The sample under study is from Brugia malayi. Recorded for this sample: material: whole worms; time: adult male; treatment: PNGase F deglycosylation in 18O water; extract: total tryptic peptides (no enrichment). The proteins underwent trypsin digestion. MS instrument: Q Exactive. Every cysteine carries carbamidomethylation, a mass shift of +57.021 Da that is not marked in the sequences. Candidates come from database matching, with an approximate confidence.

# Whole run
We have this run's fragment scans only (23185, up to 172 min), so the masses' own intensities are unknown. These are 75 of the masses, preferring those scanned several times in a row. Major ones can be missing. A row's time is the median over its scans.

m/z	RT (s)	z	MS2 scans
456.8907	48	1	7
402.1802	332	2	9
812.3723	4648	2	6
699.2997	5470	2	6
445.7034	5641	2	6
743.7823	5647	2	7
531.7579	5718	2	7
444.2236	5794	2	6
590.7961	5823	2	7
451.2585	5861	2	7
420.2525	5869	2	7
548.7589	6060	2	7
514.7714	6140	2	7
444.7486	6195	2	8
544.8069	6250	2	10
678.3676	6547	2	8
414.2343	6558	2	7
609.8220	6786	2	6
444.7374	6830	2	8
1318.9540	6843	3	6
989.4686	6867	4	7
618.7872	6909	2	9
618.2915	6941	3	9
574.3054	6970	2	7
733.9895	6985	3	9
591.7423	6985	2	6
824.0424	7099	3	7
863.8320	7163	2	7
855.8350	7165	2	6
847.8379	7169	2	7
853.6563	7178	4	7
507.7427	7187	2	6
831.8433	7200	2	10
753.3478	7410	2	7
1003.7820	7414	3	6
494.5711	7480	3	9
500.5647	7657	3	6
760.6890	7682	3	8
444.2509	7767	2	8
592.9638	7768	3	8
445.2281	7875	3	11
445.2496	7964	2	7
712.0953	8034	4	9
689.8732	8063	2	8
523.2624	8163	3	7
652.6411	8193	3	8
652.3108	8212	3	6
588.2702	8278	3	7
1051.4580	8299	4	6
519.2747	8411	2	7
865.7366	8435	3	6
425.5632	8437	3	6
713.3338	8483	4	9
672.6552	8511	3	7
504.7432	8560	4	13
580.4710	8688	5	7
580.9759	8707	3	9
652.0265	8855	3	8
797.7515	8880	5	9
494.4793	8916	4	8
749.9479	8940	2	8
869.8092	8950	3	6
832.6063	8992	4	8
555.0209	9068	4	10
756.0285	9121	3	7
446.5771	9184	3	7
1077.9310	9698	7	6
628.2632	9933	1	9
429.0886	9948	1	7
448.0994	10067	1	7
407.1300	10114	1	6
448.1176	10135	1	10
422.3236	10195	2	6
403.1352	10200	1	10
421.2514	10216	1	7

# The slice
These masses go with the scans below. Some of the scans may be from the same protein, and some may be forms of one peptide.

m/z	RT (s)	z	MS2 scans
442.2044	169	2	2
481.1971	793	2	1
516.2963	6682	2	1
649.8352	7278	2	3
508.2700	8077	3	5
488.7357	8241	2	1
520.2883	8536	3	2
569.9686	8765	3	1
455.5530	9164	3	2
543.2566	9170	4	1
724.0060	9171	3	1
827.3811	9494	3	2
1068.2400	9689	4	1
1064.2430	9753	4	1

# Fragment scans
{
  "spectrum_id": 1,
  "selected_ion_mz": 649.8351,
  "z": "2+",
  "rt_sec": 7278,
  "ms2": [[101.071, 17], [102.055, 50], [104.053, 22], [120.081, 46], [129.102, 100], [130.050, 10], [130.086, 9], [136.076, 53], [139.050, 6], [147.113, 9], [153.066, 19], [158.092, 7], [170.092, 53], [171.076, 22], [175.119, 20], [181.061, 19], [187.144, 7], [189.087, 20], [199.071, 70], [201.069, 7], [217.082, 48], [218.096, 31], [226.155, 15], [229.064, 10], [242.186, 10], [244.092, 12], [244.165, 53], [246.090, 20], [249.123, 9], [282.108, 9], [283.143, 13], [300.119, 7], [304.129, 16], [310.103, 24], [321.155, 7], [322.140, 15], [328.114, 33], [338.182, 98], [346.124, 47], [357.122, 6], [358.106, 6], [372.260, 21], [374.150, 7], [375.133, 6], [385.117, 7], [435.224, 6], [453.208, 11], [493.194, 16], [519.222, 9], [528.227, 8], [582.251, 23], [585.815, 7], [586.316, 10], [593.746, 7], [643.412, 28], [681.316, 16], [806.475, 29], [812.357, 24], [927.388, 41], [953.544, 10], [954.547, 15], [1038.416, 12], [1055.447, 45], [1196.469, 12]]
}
Peak assignments: y1 +K = 147.113 | y2 +P = 244.165 | y3 +K = 372.260 | y6 +GTI = 643.412 | y7 +Y = 806.475 | y8 +F = 953.544 | b1 +[Acetyl]-S = 130.050 | b2 +S = 217.082 | b3 +E = 346.124 | b4 +F = 493.194 | y1-H2O = 129.102 | y1-NH3 = 130.086 | y2-H2O = 226.155 | b2-H2O = 199.071 | b3-H2O = 328.114 | a1 = 102.055 | a2 = 189.087 | int(YGT-H2O) = 304.129 | int(YGT) = 322.140 | int(YGTI) = 435.224 | F immonium = 120.081 | Y immonium = 136.076
Suggested sequence: [Acetyl]-SSEFYGTIKPK 99%
Source protein: Annexin (Bm10656, A0A1I9GD77)

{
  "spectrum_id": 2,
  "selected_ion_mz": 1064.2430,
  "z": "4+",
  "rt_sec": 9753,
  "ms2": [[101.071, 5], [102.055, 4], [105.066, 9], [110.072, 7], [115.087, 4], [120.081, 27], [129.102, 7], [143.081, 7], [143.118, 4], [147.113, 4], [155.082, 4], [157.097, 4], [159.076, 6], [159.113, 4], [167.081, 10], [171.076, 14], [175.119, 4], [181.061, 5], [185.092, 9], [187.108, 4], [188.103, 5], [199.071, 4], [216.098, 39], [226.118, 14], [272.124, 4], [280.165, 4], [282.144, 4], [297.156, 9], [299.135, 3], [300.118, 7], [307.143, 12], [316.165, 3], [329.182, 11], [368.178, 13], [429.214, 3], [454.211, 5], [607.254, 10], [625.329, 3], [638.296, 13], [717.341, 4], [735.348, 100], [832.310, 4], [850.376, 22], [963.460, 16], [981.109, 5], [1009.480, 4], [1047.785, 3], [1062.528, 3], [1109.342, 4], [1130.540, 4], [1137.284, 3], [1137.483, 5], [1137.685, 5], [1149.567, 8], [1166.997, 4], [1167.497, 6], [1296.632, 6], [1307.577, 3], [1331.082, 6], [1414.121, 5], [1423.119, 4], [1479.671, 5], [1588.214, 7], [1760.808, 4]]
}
Peak assignments: y1 +K = 147.113 | y2 +C = 307.143 | y3 +F = 454.211 | y5 +PS = 638.296 | y6 +P = 735.348 | y6++ = 368.178 | y7 +D = 850.376 | y8 +L = 963.460 | y9 +V = 1062.528 | y10 +S = 1149.567 | y11 +F = 1296.632 | b2 +SQ = 216.098 | b3 +L = 329.182 | b6 +PQA = 625.329 | b25++ = 1331.082 | b27++ +PS = 1423.119 | b28++ +I = 1479.671 | y1-H2O = 129.102 | y6-H2O = 717.341 | b2-NH3 = 199.071 | b27-H2O++ = 1414.121 | b30-NH3++ = 1588.214 | a2 = 188.103 | int(PS-CO) = 157.097 | int(AS) = 159.076 | int(SV-CO) = 159.113 | int(PS-H2O) = 167.081 | int(PS) = 185.092 | int(SV) = 187.108 | int(PQ) = 226.118 | int(PPS) = 282.144 | int(PQA) = 297.156 | int(DPS) = 300.118 | int(PPSF) = 429.214 | Q immonium = 101.071 | E immonium = 102.055 | F immonium = 120.081
Suggested sequence: SQLPQASMSDDITTGNKLENQGDDDPSIFSVLDPPSFCK 90%
Source protein: Bm12956 (Bm12956, A0A0K0IWE1)

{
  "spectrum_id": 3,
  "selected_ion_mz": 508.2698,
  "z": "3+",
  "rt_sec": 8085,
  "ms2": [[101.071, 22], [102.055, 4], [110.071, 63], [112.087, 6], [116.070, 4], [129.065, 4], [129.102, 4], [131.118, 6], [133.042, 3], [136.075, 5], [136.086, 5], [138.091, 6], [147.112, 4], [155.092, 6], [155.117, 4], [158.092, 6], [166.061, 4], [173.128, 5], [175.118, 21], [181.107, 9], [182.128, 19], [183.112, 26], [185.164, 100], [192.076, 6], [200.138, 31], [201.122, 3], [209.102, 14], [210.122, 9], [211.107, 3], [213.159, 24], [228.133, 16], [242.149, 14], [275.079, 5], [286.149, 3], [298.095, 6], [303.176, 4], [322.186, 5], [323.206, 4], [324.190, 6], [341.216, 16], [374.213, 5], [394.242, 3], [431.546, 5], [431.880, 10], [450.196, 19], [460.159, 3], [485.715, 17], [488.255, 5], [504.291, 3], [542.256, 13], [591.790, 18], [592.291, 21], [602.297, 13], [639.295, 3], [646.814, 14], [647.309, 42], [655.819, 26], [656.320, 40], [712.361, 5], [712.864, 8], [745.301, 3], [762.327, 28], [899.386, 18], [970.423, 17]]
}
Peak assignments: y1 +R = 175.118 | y2 +Q = 303.176 | y3 +A = 374.213 | y4 +N = 488.255 | y5 +N = 602.297 | y6 +C = 762.327 | y7 +H = 899.386 | y7++ = 450.196 | y8 +A = 970.423 | y8++ = 485.715 | y9++ +I = 542.256 | y10++ +V = 591.790 | y11++ +Q = 655.819 | y12++ +I = 712.361 | b2 +VI = 213.159 | b3 +Q = 341.216 | y1-NH3 = 158.092 | y2-NH3 = 286.149 | y6-NH3 = 745.301 | y11-NH3++ = 647.309 | b3-H2O = 323.206 | b3-NH3 = 324.190 | a2 = 185.164 | int(AH-CO) = 181.107 | int(QV-CO) = 200.138 | int(AH) = 209.102 | int(QV) = 228.133 | int(IQ) = 242.149 | int(CN) = 275.079 | int(HC) = 298.095 | int(IAH) = 322.186 | int(CNNA) = 460.159 | Q immonium = 101.071 | H immonium = 110.071 | R-NH3 immonium = 112.087 | C(cam) immonium = 133.042 | y10++ isotope = 592.291 | y11++ isotope = 656.320 | y12++ isotope = 712.864
Suggested sequence: VIQVIAHCNNAQR 99%
Source protein: Annexin (Bm10656, A0A1I9GD77)

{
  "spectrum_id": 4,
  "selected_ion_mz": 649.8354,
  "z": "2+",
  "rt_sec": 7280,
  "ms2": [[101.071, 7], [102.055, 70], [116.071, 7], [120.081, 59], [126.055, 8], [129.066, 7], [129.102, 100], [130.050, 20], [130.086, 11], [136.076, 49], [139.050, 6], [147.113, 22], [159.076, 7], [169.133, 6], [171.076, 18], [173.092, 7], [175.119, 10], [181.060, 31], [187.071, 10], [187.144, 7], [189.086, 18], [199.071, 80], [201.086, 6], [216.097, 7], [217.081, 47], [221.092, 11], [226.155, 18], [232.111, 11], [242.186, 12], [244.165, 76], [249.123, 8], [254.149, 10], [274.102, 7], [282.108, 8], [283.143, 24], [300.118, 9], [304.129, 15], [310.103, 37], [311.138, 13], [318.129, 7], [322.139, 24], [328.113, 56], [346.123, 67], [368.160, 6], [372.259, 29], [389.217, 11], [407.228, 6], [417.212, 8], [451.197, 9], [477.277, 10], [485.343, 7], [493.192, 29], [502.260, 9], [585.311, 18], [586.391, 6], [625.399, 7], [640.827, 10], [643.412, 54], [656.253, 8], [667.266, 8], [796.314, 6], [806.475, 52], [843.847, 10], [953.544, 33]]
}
The same precursor as scan 1 and at about the same time. The peaks in common include that scan's b3, b4, y1, y2, y3, y6, y7 and y8.
Peak assignments: y1 +K = 147.113 | y2 +P = 244.165 | y3 +K = 372.259 | y4 +I = 485.343 | y5 +T = 586.391 | y6 +G = 643.412 | y7 +Y = 806.475 | y8 +F = 953.544 | y8++ = 477.277 | y10++ +SE = 585.311 | b1 +[Acetyl]-S = 130.050 | b2 +S = 217.081 | b3 +E = 346.123 | b4 +F = 493.192 | b5 +Y = 656.253 | y1-H2O = 129.102 | y1-NH3 = 130.086 | y2-H2O = 226.155 | y6-H2O = 625.399 | b2-H2O = 199.071 | b3-H2O = 328.113 | b7-H2O = 796.314 | a1 = 102.055 | a2 = 189.086 | a3 = 318.129 | precursor-H2O++ = 640.827 | int(GT) = 159.076 | int(YG) = 221.092 | int(IK) = 242.186 | int(FY-CO) = 283.143 | int(YGT-H2O) = 304.129 | int(FY) = 311.138 | int(YGT) = 322.139 | int(FYG) = 368.160 | F immonium = 120.081 | Y immonium = 136.076
Suggested sequence: [Acetyl]-SSEFYGTIKPK 99%
Source protein: Annexin (Bm10656, A0A1I9GD77)

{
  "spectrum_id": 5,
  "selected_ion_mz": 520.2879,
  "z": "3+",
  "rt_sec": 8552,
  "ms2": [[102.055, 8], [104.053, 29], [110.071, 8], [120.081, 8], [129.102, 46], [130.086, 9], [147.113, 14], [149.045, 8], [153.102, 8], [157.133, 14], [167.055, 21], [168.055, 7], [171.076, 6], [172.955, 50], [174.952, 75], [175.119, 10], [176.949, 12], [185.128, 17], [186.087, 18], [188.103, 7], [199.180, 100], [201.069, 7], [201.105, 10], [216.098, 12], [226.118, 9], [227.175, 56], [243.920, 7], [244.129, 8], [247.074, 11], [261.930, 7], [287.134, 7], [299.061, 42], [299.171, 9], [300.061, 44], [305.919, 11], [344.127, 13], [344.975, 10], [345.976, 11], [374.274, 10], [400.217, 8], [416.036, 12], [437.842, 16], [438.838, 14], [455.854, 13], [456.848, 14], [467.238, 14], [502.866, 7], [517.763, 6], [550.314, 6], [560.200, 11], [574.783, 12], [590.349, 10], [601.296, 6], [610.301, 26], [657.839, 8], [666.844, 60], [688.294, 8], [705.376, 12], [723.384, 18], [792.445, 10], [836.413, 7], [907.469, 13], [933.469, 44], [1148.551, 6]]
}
Peak assignments: y1 +K = 147.113 | y3 +KV = 374.274 | y5 +TD = 590.349 | y6 +D = 705.376 | y7 +M = 836.413 | y8 +P = 933.469 | y8++ = 467.238 | y9++ +T = 517.763 | y10 +N = 1148.551 | y10++ = 574.783 | y11++ +A = 610.301 | y12++ +I = 666.844 | y13++ +L = 723.384 | b2 +IL = 227.175 | y1-H2O = 129.102 | y1-NH3 = 130.086 | y11-H2O++ = 601.296 | y12-H2O++ = 657.839 | a2 = 199.180 | int(ANT) = 287.134 | int(IAN) = 299.171 | int(PMD) = 344.127 | int(IANT) = 400.217 | int(PMDTD) = 560.200 | int(PMDTDK) = 688.294 | M immonium = 104.053
Suggested sequence: ILIANTPMDTDKVK 99%
Source protein: T-complex protein 1 subunit beta (bma-cct-2, A0A0K0IYP3)

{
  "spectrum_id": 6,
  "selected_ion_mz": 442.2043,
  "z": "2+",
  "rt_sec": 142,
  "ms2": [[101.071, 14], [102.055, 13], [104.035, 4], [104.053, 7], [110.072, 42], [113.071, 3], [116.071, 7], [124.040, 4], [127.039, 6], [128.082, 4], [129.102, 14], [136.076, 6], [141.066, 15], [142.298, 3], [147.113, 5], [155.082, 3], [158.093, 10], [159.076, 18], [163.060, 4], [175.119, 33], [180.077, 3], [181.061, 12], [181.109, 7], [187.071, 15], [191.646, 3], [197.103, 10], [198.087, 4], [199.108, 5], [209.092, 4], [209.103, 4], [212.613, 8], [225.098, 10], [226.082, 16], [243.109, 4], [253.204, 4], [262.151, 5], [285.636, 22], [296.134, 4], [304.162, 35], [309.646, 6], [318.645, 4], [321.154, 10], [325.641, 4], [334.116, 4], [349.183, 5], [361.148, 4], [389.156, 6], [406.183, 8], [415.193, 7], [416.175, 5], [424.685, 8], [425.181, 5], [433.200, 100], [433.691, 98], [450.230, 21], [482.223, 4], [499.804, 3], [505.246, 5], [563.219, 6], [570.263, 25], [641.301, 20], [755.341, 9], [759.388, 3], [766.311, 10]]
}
Peak assignments: y1 +R = 175.119 | y2 +E = 304.162 | y3 +E = 433.200 | y4 +H = 570.263 | y4++ = 285.636 | y5 +A = 641.301 | y5++ = 321.154 | y6 +N = 755.341 | b2 +QN = 243.109 | y1-NH3 = 158.093 | y3-H2O = 415.193 | y3-NH3 = 416.175 | b2-H2O = 225.098 | b2-NH3 = 226.082 | b3-H2O = 296.134 | b5-NH3 = 563.219 | a1 = 101.071 | precursor-NH3++ = 433.691 | int(AH-CO) = 181.109 | int(AH) = 209.103 | E immonium = 102.055 | H immonium = 110.072
Suggested sequence: QNAHEER 99%
Source protein: T-complex protein 1 subunit beta (bma-cct-2, A0A0K0IYP3)

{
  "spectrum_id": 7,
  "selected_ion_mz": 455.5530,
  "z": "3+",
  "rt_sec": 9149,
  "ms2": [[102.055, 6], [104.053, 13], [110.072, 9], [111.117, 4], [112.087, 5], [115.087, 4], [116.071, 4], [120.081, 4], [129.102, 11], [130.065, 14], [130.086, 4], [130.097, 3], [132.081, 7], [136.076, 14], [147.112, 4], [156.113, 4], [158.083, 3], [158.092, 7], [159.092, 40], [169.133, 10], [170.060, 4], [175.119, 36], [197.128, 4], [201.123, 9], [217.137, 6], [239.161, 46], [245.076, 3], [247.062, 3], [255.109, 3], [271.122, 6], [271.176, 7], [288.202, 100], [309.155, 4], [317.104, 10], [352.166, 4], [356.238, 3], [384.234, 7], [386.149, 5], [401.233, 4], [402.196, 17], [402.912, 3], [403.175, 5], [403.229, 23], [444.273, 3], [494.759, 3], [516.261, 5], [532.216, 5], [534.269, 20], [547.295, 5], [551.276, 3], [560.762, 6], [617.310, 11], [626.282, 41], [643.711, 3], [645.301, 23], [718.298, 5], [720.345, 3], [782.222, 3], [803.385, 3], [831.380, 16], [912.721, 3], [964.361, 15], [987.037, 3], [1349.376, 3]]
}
Peak assignments: y1 +R = 175.119 | y2 +I = 288.202 | y3 +D = 403.229 | y4 +M = 534.269 | y5 +W = 720.345 | y8++ +RDE = 560.762 | y9++ +M = 626.282 | b3 +IMR = 401.233 | b4 +D = 516.261 | b5 +E = 645.301 | b6 +W = 831.380 | y1-NH3 = 158.092 | y2-NH3 = 271.176 | y5-NH3++ = 352.166 | a2 = 217.137 | a5 = 617.310 | a6 = 803.385 | int(DE) = 245.076 | int(MRD) = 403.175 | int(MRDE) = 532.216 | E immonium = 102.055 | M immonium = 104.053 | R-NH3 immonium = 112.087 | W immonium = 159.092
Suggested sequence: IMRDEWMDIR 99%
Source protein: Bm6937 (Bm6937, A0A0J9YBU0)

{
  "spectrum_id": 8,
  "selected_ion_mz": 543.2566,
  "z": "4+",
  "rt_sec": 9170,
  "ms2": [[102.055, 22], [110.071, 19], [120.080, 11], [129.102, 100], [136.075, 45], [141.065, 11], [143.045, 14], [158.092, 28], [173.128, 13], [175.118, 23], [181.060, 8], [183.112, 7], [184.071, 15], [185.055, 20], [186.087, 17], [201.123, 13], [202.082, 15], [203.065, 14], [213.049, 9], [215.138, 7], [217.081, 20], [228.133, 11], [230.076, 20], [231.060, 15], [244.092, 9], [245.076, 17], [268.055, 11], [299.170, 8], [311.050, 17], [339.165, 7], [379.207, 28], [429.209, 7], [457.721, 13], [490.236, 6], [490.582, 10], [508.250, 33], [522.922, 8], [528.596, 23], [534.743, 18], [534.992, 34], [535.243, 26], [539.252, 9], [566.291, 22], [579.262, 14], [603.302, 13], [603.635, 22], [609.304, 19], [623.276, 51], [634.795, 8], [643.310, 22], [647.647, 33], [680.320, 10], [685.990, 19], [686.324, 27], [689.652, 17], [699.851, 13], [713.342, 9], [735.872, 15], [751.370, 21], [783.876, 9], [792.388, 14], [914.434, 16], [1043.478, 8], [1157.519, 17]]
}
Peak assignments: y1 +R = 175.118 | y3 +FG = 379.207 | y4 +E = 508.250 | y5 +D = 623.276 | y6 +K = 751.370 | y7 +Y = 914.434 | y7++ = 457.721 | y8 +E = 1043.478 | y9 +N = 1157.519 | y9++ = 579.262 | y10++ +K = 643.310 | y10+++ = 429.209 | y11++ +I = 699.851 | y12+++ +A = 490.582 | y13++ +N = 792.388 | y13+++ = 528.596 | y14+++ +L = 566.291 | y15+++ +E = 609.304 | y16+++ +D = 647.647 | y17+++ +D = 685.990 | b2 +ND = 230.076 | y1-NH3 = 158.092 | y4-H2O = 490.236 | y10-NH3++ = 634.795 | y13-NH3++ = 783.876 | b2-NH3 = 213.049 | a2 = 202.082 | int(NA) = 186.087 | int(DD-CO) = 203.065 | int(DE-CO) = 217.081 | int(LN) = 228.133 | int(DD) = 231.060 | int(NE) = 244.092 | int(DE) = 245.076 | int(LNA) = 299.170 | E immonium = 102.055 | F immonium = 120.080 | Y immonium = 136.075 | y17+++ isotope = 686.324
Suggested sequence: NDDELNAIKNEYKDEFGR 99%
Source protein: Annexin (Bm10656, A0A1I9GD77)

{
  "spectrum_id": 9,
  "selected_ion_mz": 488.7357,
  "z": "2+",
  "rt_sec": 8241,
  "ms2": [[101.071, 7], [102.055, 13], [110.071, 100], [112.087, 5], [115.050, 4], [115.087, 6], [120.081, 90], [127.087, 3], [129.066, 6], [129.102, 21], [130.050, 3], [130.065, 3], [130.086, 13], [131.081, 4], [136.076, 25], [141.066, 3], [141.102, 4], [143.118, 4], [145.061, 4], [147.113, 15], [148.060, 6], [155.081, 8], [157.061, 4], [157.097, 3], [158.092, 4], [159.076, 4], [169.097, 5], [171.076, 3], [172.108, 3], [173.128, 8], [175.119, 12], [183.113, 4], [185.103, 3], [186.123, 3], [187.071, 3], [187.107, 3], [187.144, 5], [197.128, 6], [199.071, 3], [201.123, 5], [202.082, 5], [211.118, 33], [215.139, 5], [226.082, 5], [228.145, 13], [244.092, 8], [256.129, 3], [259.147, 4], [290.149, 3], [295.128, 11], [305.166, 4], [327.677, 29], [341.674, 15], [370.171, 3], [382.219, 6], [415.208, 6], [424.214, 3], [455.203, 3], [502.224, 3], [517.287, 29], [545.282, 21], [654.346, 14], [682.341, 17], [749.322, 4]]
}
Peak assignments: y1 +E = 148.060 | y2 +F = 295.128 | y6 = 749.322 | b2 +AR = 228.145 | b4 +PG = 382.219 | b5 +Y = 545.282 | b6 +H = 682.341 | b6++ = 341.674 | b7++ +F = 415.208 | y1-H2O = 130.050 | b2-NH3 = 211.118 | a5 = 517.287 | a6 = 654.346 | int(PG-CO) = 127.087 | int(PG) = 155.081 | int(PGYH) = 455.203 | E immonium = 102.055 | H immonium = 110.071 | R-NH3 immonium = 112.087 | F immonium = 120.081 | Y immonium = 136.076
Suggested sequence: ARPGYHFE 98%
Source protein: Bm6937 (Bm6937, A0A0J9YBU0)

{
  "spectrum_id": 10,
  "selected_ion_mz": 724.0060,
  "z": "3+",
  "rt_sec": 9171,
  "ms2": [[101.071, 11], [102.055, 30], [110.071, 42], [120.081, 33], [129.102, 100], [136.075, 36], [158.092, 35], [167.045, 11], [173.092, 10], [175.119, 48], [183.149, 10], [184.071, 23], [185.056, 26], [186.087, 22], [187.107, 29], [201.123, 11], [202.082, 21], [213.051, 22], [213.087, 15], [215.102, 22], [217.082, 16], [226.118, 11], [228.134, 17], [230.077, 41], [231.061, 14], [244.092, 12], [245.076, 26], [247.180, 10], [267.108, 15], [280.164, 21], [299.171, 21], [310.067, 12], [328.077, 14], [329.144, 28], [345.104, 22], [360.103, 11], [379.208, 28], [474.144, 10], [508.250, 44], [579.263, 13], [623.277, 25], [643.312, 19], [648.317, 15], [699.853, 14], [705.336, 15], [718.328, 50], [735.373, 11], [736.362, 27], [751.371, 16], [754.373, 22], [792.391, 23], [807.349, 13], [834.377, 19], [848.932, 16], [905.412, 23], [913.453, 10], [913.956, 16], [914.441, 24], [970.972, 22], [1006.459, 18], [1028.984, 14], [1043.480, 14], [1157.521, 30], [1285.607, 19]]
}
Same neutral mass as scan 8, at another charge and at about the same time. The peaks in common include that scan's y6, y7, y8, y9, y9++, y10++, y11++ and y13++.
Peak assignments: y1 +R = 175.119 | y3 +FG = 379.208 | y4 +E = 508.250 | y5 +D = 623.277 | y6 +K = 751.371 | y7 +Y = 914.441 | y8 +E = 1043.480 | y9 +N = 1157.521 | y9++ = 579.263 | y10 +K = 1285.607 | y10++ = 643.312 | y11++ +I = 699.853 | y12++ +A = 735.373 | y13++ +N = 792.391 | y14++ +L = 848.932 | y15++ +E = 913.453 | y16++ +D = 970.972 | b2 +ND = 230.077 | b3 +D = 345.104 | b4 +E = 474.144 | y1-NH3 = 158.092 | b2-NH3 = 213.051 | b3-NH3 = 328.077 | a2 = 202.082 | precursor-NH3+++ = 718.328 | int(NA) = 186.087 | int(DE-CO) = 217.082 | int(LN) = 228.134 | int(DD) = 231.061 | int(NE) = 244.092 | int(DE) = 245.076 | int(LNA) = 299.171 | int(DDE) = 360.103 | E immonium = 102.055 | F immonium = 120.081 | Y immonium = 136.075 | y15++ isotope = 913.956
Suggested sequence: NDDELNAIKNEYKDEFGR 99%
Source protein: Annexin (Bm10656, A0A1I9GD77)

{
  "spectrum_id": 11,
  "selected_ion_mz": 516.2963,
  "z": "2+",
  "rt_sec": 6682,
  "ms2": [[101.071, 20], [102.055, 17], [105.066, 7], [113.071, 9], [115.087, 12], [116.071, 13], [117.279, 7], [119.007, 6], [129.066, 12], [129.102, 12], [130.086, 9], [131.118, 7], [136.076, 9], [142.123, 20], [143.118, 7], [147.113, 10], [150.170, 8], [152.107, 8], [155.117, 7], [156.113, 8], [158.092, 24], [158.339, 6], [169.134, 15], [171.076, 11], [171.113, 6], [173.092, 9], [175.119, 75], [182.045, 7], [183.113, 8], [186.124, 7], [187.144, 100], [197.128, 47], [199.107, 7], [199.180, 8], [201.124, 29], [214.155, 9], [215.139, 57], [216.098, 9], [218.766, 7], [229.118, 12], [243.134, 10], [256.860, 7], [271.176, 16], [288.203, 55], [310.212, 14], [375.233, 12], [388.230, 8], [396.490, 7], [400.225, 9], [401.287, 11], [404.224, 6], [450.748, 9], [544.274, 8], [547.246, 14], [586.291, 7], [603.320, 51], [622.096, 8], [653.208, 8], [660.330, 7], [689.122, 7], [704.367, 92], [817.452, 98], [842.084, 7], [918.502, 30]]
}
Peak assignments: y1 +R = 175.119 | y3 +NV = 388.230 | y5 +SQ = 603.320 | y6 +T = 704.367 | y7 +L = 817.452 | y8 +T = 918.502 | b2 +IT = 215.139 | y1-NH3 = 158.092 | y5-NH3 = 586.291 | y7-H2O++ = 400.225 | y8-H2O++ = 450.748 | b2-H2O = 197.128 | b3-H2O = 310.212 | a2 = 187.144 | int(SQ) = 216.098 | Q immonium = 101.071
Suggested sequence: ITLTSQNVR 99%
Source protein: Small ribosomal subunit protein uS10 (bma-rps-20, A0A0K0JRG3)

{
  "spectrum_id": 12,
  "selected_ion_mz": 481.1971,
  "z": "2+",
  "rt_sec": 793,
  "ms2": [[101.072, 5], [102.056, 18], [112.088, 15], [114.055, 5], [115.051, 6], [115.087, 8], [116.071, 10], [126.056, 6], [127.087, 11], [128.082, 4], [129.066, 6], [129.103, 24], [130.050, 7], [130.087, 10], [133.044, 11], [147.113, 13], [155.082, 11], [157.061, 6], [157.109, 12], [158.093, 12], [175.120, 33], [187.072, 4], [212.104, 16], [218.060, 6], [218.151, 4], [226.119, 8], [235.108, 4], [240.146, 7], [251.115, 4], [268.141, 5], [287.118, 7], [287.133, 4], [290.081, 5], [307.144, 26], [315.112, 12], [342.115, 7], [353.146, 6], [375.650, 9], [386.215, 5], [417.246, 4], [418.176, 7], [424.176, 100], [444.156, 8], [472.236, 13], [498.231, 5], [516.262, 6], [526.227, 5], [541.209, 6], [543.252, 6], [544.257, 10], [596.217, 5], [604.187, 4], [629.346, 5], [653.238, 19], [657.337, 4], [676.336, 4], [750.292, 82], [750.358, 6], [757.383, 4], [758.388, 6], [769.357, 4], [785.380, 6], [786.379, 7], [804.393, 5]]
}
Peak assignments: y1 +K = 147.113 | y2 +C = 307.144 | y4 +CE = 596.217 | y5 +G = 653.238 | y6 +P = 750.292 | y6++ = 375.650 | y7++ +P = 424.176 | b2 +GG = 115.051 | b3 +P = 212.104 | y1-H2O = 129.103 | y1-NH3 = 130.087 | y3-H2O = 418.176 | int(GP-CO) = 127.087 | int(GP) = 155.082 | int(GC) = 218.060 | int(CE) = 290.081 | int(PGC) = 315.112 | int(PGCE) = 444.156 | int(PPGCE) = 541.209 | int(PGCEC) = 604.187 | E immonium = 102.056 | C(cam) immonium = 133.044
Suggested sequence: GGPPGCECK 99%
Source protein: Bm6937 (Bm6937, A0A0J9YBU0)

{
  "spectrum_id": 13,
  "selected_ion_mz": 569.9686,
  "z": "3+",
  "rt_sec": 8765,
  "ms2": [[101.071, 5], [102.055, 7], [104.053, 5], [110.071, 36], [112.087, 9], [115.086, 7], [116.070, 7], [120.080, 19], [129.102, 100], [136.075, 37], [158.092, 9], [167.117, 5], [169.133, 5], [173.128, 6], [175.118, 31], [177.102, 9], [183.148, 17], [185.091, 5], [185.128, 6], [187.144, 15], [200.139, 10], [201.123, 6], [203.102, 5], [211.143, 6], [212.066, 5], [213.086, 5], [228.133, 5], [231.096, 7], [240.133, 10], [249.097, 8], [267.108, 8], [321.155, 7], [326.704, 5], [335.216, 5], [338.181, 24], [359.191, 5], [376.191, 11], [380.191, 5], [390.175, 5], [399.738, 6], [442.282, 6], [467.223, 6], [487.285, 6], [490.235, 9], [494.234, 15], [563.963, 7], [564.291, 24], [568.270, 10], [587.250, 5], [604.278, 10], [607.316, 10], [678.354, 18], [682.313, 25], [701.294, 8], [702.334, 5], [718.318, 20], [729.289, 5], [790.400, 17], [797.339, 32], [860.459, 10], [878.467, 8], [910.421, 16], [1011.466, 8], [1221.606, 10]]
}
Peak assignments: y1 +R = 175.118 | y2 +Y = 338.181 | y3 +E = 467.223 | y4 +T = 568.270 | y5 +N = 682.313 | y6 +D = 797.339 | y7 +L = 910.421 | y8 +T = 1011.466 | y10 +PI = 1221.606 | y13++ +TEK = 790.400 | b3 +KTE = 359.191 | b4 +K = 487.285 | b7++ +PIT = 399.738 | y1-NH3 = 158.092 | y2-NH3 = 321.155 | precursor-H2O+++ = 563.963 | precursor-NH3+++ = 564.291 | E immonium = 102.055 | R-NH3 immonium = 112.087 | Y immonium = 136.075
Suggested sequence: KTEKPITLDNTEYR 99%
Source protein: Small ribosomal subunit protein uS10 (bma-rps-20, A0A0K0JRG3)

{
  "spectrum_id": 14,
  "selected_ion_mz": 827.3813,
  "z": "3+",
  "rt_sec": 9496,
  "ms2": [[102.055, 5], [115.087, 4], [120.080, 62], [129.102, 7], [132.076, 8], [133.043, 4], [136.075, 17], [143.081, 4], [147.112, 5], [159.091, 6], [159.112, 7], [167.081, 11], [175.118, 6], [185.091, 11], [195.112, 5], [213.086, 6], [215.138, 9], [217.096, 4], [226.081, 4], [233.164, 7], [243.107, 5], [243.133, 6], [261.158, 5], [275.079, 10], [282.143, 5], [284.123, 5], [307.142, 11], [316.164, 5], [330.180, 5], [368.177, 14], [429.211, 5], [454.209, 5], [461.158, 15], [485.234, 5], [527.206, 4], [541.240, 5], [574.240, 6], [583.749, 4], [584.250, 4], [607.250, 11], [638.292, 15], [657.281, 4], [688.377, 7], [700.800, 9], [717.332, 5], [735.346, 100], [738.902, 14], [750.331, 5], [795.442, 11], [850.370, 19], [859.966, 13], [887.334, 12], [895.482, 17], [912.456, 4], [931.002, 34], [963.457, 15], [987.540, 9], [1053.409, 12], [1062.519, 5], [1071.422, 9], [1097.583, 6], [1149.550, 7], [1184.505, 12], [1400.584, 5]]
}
Compared with scan 2, the neutral mass is about 1773.82 Da lighter. Shared peaks include that scan's y3, y5, y6, y6++, y7, y8, y9 and y10.
Peak assignments: y1 +K = 147.112 | y2 +C = 307.142 | y3 +F = 454.209 | y4 +S = 541.240 | y5 +P = 638.292 | y6 +P = 735.346 | y6++ = 368.177 | y7 +D = 850.370 | y8 +L = 963.457 | y9 +V = 1062.519 | y10 +S = 1149.550 | b2 +LE = 243.133 | b4 +NQ = 485.234 | b6 +GD = 657.281 | b8 +DD = 887.334 | b10 +PS = 1071.422 | b11 +I = 1184.505 | y1-H2O = 129.102 | y6-H2O = 717.332 | b10-H2O = 1053.409 | b13-H2O = 1400.584 | a2 = 215.138 | int(PS-H2O) = 167.081 | int(PS) = 185.091 | int(PP) = 195.112 | int(DP) = 213.086 | int(IF-CO) = 233.164 | int(NQ) = 243.107 | int(IF) = 261.158 | int(PPS) = 282.143 | int(PPSF) = 429.211 | E immonium = 102.055 | F immonium = 120.080 | C(cam) immonium = 133.043
Suggested sequence: LENQGDDDPSIFSVLDPPSFCK 99%
Source protein: Bm12956 (Bm12956, A0A0K0IWE1)

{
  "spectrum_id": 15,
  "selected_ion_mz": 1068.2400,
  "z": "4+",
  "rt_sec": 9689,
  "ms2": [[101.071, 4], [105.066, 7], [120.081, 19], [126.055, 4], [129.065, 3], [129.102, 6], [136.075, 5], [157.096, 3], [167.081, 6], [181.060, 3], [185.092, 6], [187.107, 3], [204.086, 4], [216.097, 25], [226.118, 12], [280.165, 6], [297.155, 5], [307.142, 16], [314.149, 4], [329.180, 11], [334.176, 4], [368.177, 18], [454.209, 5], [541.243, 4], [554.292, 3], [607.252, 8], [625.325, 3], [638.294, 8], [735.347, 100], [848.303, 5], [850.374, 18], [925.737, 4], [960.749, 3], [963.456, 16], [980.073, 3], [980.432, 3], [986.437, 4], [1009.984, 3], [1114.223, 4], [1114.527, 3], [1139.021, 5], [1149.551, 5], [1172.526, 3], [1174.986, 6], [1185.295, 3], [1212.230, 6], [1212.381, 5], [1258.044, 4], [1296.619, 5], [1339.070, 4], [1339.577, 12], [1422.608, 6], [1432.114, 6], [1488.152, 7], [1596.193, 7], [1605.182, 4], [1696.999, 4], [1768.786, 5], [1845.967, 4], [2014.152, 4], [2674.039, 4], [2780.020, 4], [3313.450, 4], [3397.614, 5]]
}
Compared with scan 2, this peptide measures about 15.99 Da heavier. Shared peaks include scan 2's y3, y5, y6, y6++, y7, y8, y10 and y11. Shifted by that mass, divided by the ion's charge: scan 2's b25++ to 1339.070.
Peak assignments: y2 +CK = 307.142 | y3 +F = 454.209 | y4 +S = 541.243 | y5 +P = 638.294 | y6 +P = 735.347 | y6++ = 368.177 | y7 +D = 850.374 | y8 +L = 963.456 | y10 +SV = 1149.551 | y11 +F = 1296.619 | b2 +SQ = 216.097 | b3 +L = 329.180 | b5 +PQ = 554.292 | b6 +A = 625.325 | b25++ = 1339.070 | y1-H2O = 129.102 | b27-NH3++ = 1422.608 | b30-NH3++ = 1596.193 | int(PS-CO) = 157.096 | int(PS-H2O) = 167.081 | int(PS) = 185.092 | int(SV) = 187.107 | int(PQ) = 226.118 | int(PQA) = 297.155 | int(FSV) = 334.176 | Q immonium = 101.071 | F immonium = 120.081 | b25++ isotope = 1339.577
Suggested sequence: SQLPQASM[Oxidation]SDDITTGNKLENQGDDDPSIFSVLDPPSFCK 90%
Source protein: Bm12956 (Bm12956, A0A0K0IWE1)

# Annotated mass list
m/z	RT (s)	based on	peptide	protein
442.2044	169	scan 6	QNAHEER	bma-cct-2
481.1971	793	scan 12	GGPPGCECK	Bm6937 (A0A0J9YBU0)
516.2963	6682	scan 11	ITLTSQNVR	bma-rps-20
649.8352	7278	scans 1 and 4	[Acetyl]-SSEFYGTIKPK	Annexin (A0A1I9GD77)
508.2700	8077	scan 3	VIQVIAHCNNAQR	Annexin (A0A1I9GD77)
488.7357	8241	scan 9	ARPGYHFE	Bm6937 (A0A0J9YBU0)
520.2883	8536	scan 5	ILIANTPMDTDKVK	bma-cct-2
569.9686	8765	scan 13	KTEKPITLDNTEYR	bma-rps-20
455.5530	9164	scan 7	IMRDEWMDIR	Bm6937 (A0A0J9YBU0)
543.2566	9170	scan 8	NDDELNAIKNEYKDEFGR	Annexin (A0A1I9GD77)
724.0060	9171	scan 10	NDDELNAIKNEYKDEFGR	Annexin (A0A1I9GD77)
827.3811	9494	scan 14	LENQGDDDPSIFSVLDPPSFCK	Bm12956 (A0A0K0IWE1)
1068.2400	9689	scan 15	SQLPQASM[Oxidation]SDDITTGNKLENQGDDDPSIFSVLDPPSFCK	Bm12956 (A0A0K0IWE1)
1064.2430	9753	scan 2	SQLPQASMSDDITTGNKLENQGDDDPSIFSVLDPPSFCK	Bm12956 (A0A0K0IWE1)

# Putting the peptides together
- Scans 1, 3, 4, 8 and 10: 3 peptides of Annexin (Bm10656, A0A1I9GD77). These scans cover residues 32-42, 68-80 and 148-165 of its 432 residues.
- Scans 2, 14 and 15: 2 peptides of Bm12956 (Bm12956, A0A0K0IWE1). These scans cover residues 107-145 of its 147 residues.
- Scans 5 and 6: 2 peptides of T-complex protein 1 subunit beta (bma-cct-2, A0A0K0IYP3). These scans cover residues 9-15 and 231-244 of its 529 residues.
- Scans 7, 9 and 12: 3 peptides of Bm6937 (Bm6937, A0A0J9YBU0). These scans cover residues 167-175, 202-211 and 372-379 of its 379 residues.
- Scans 11 and 13: 2 peptides of Small ribosomal subunit protein uS10 (bma-rps-20, A0A0K0JRG3). These scans cover residues 7-20 and 23-31 of its 120 residues.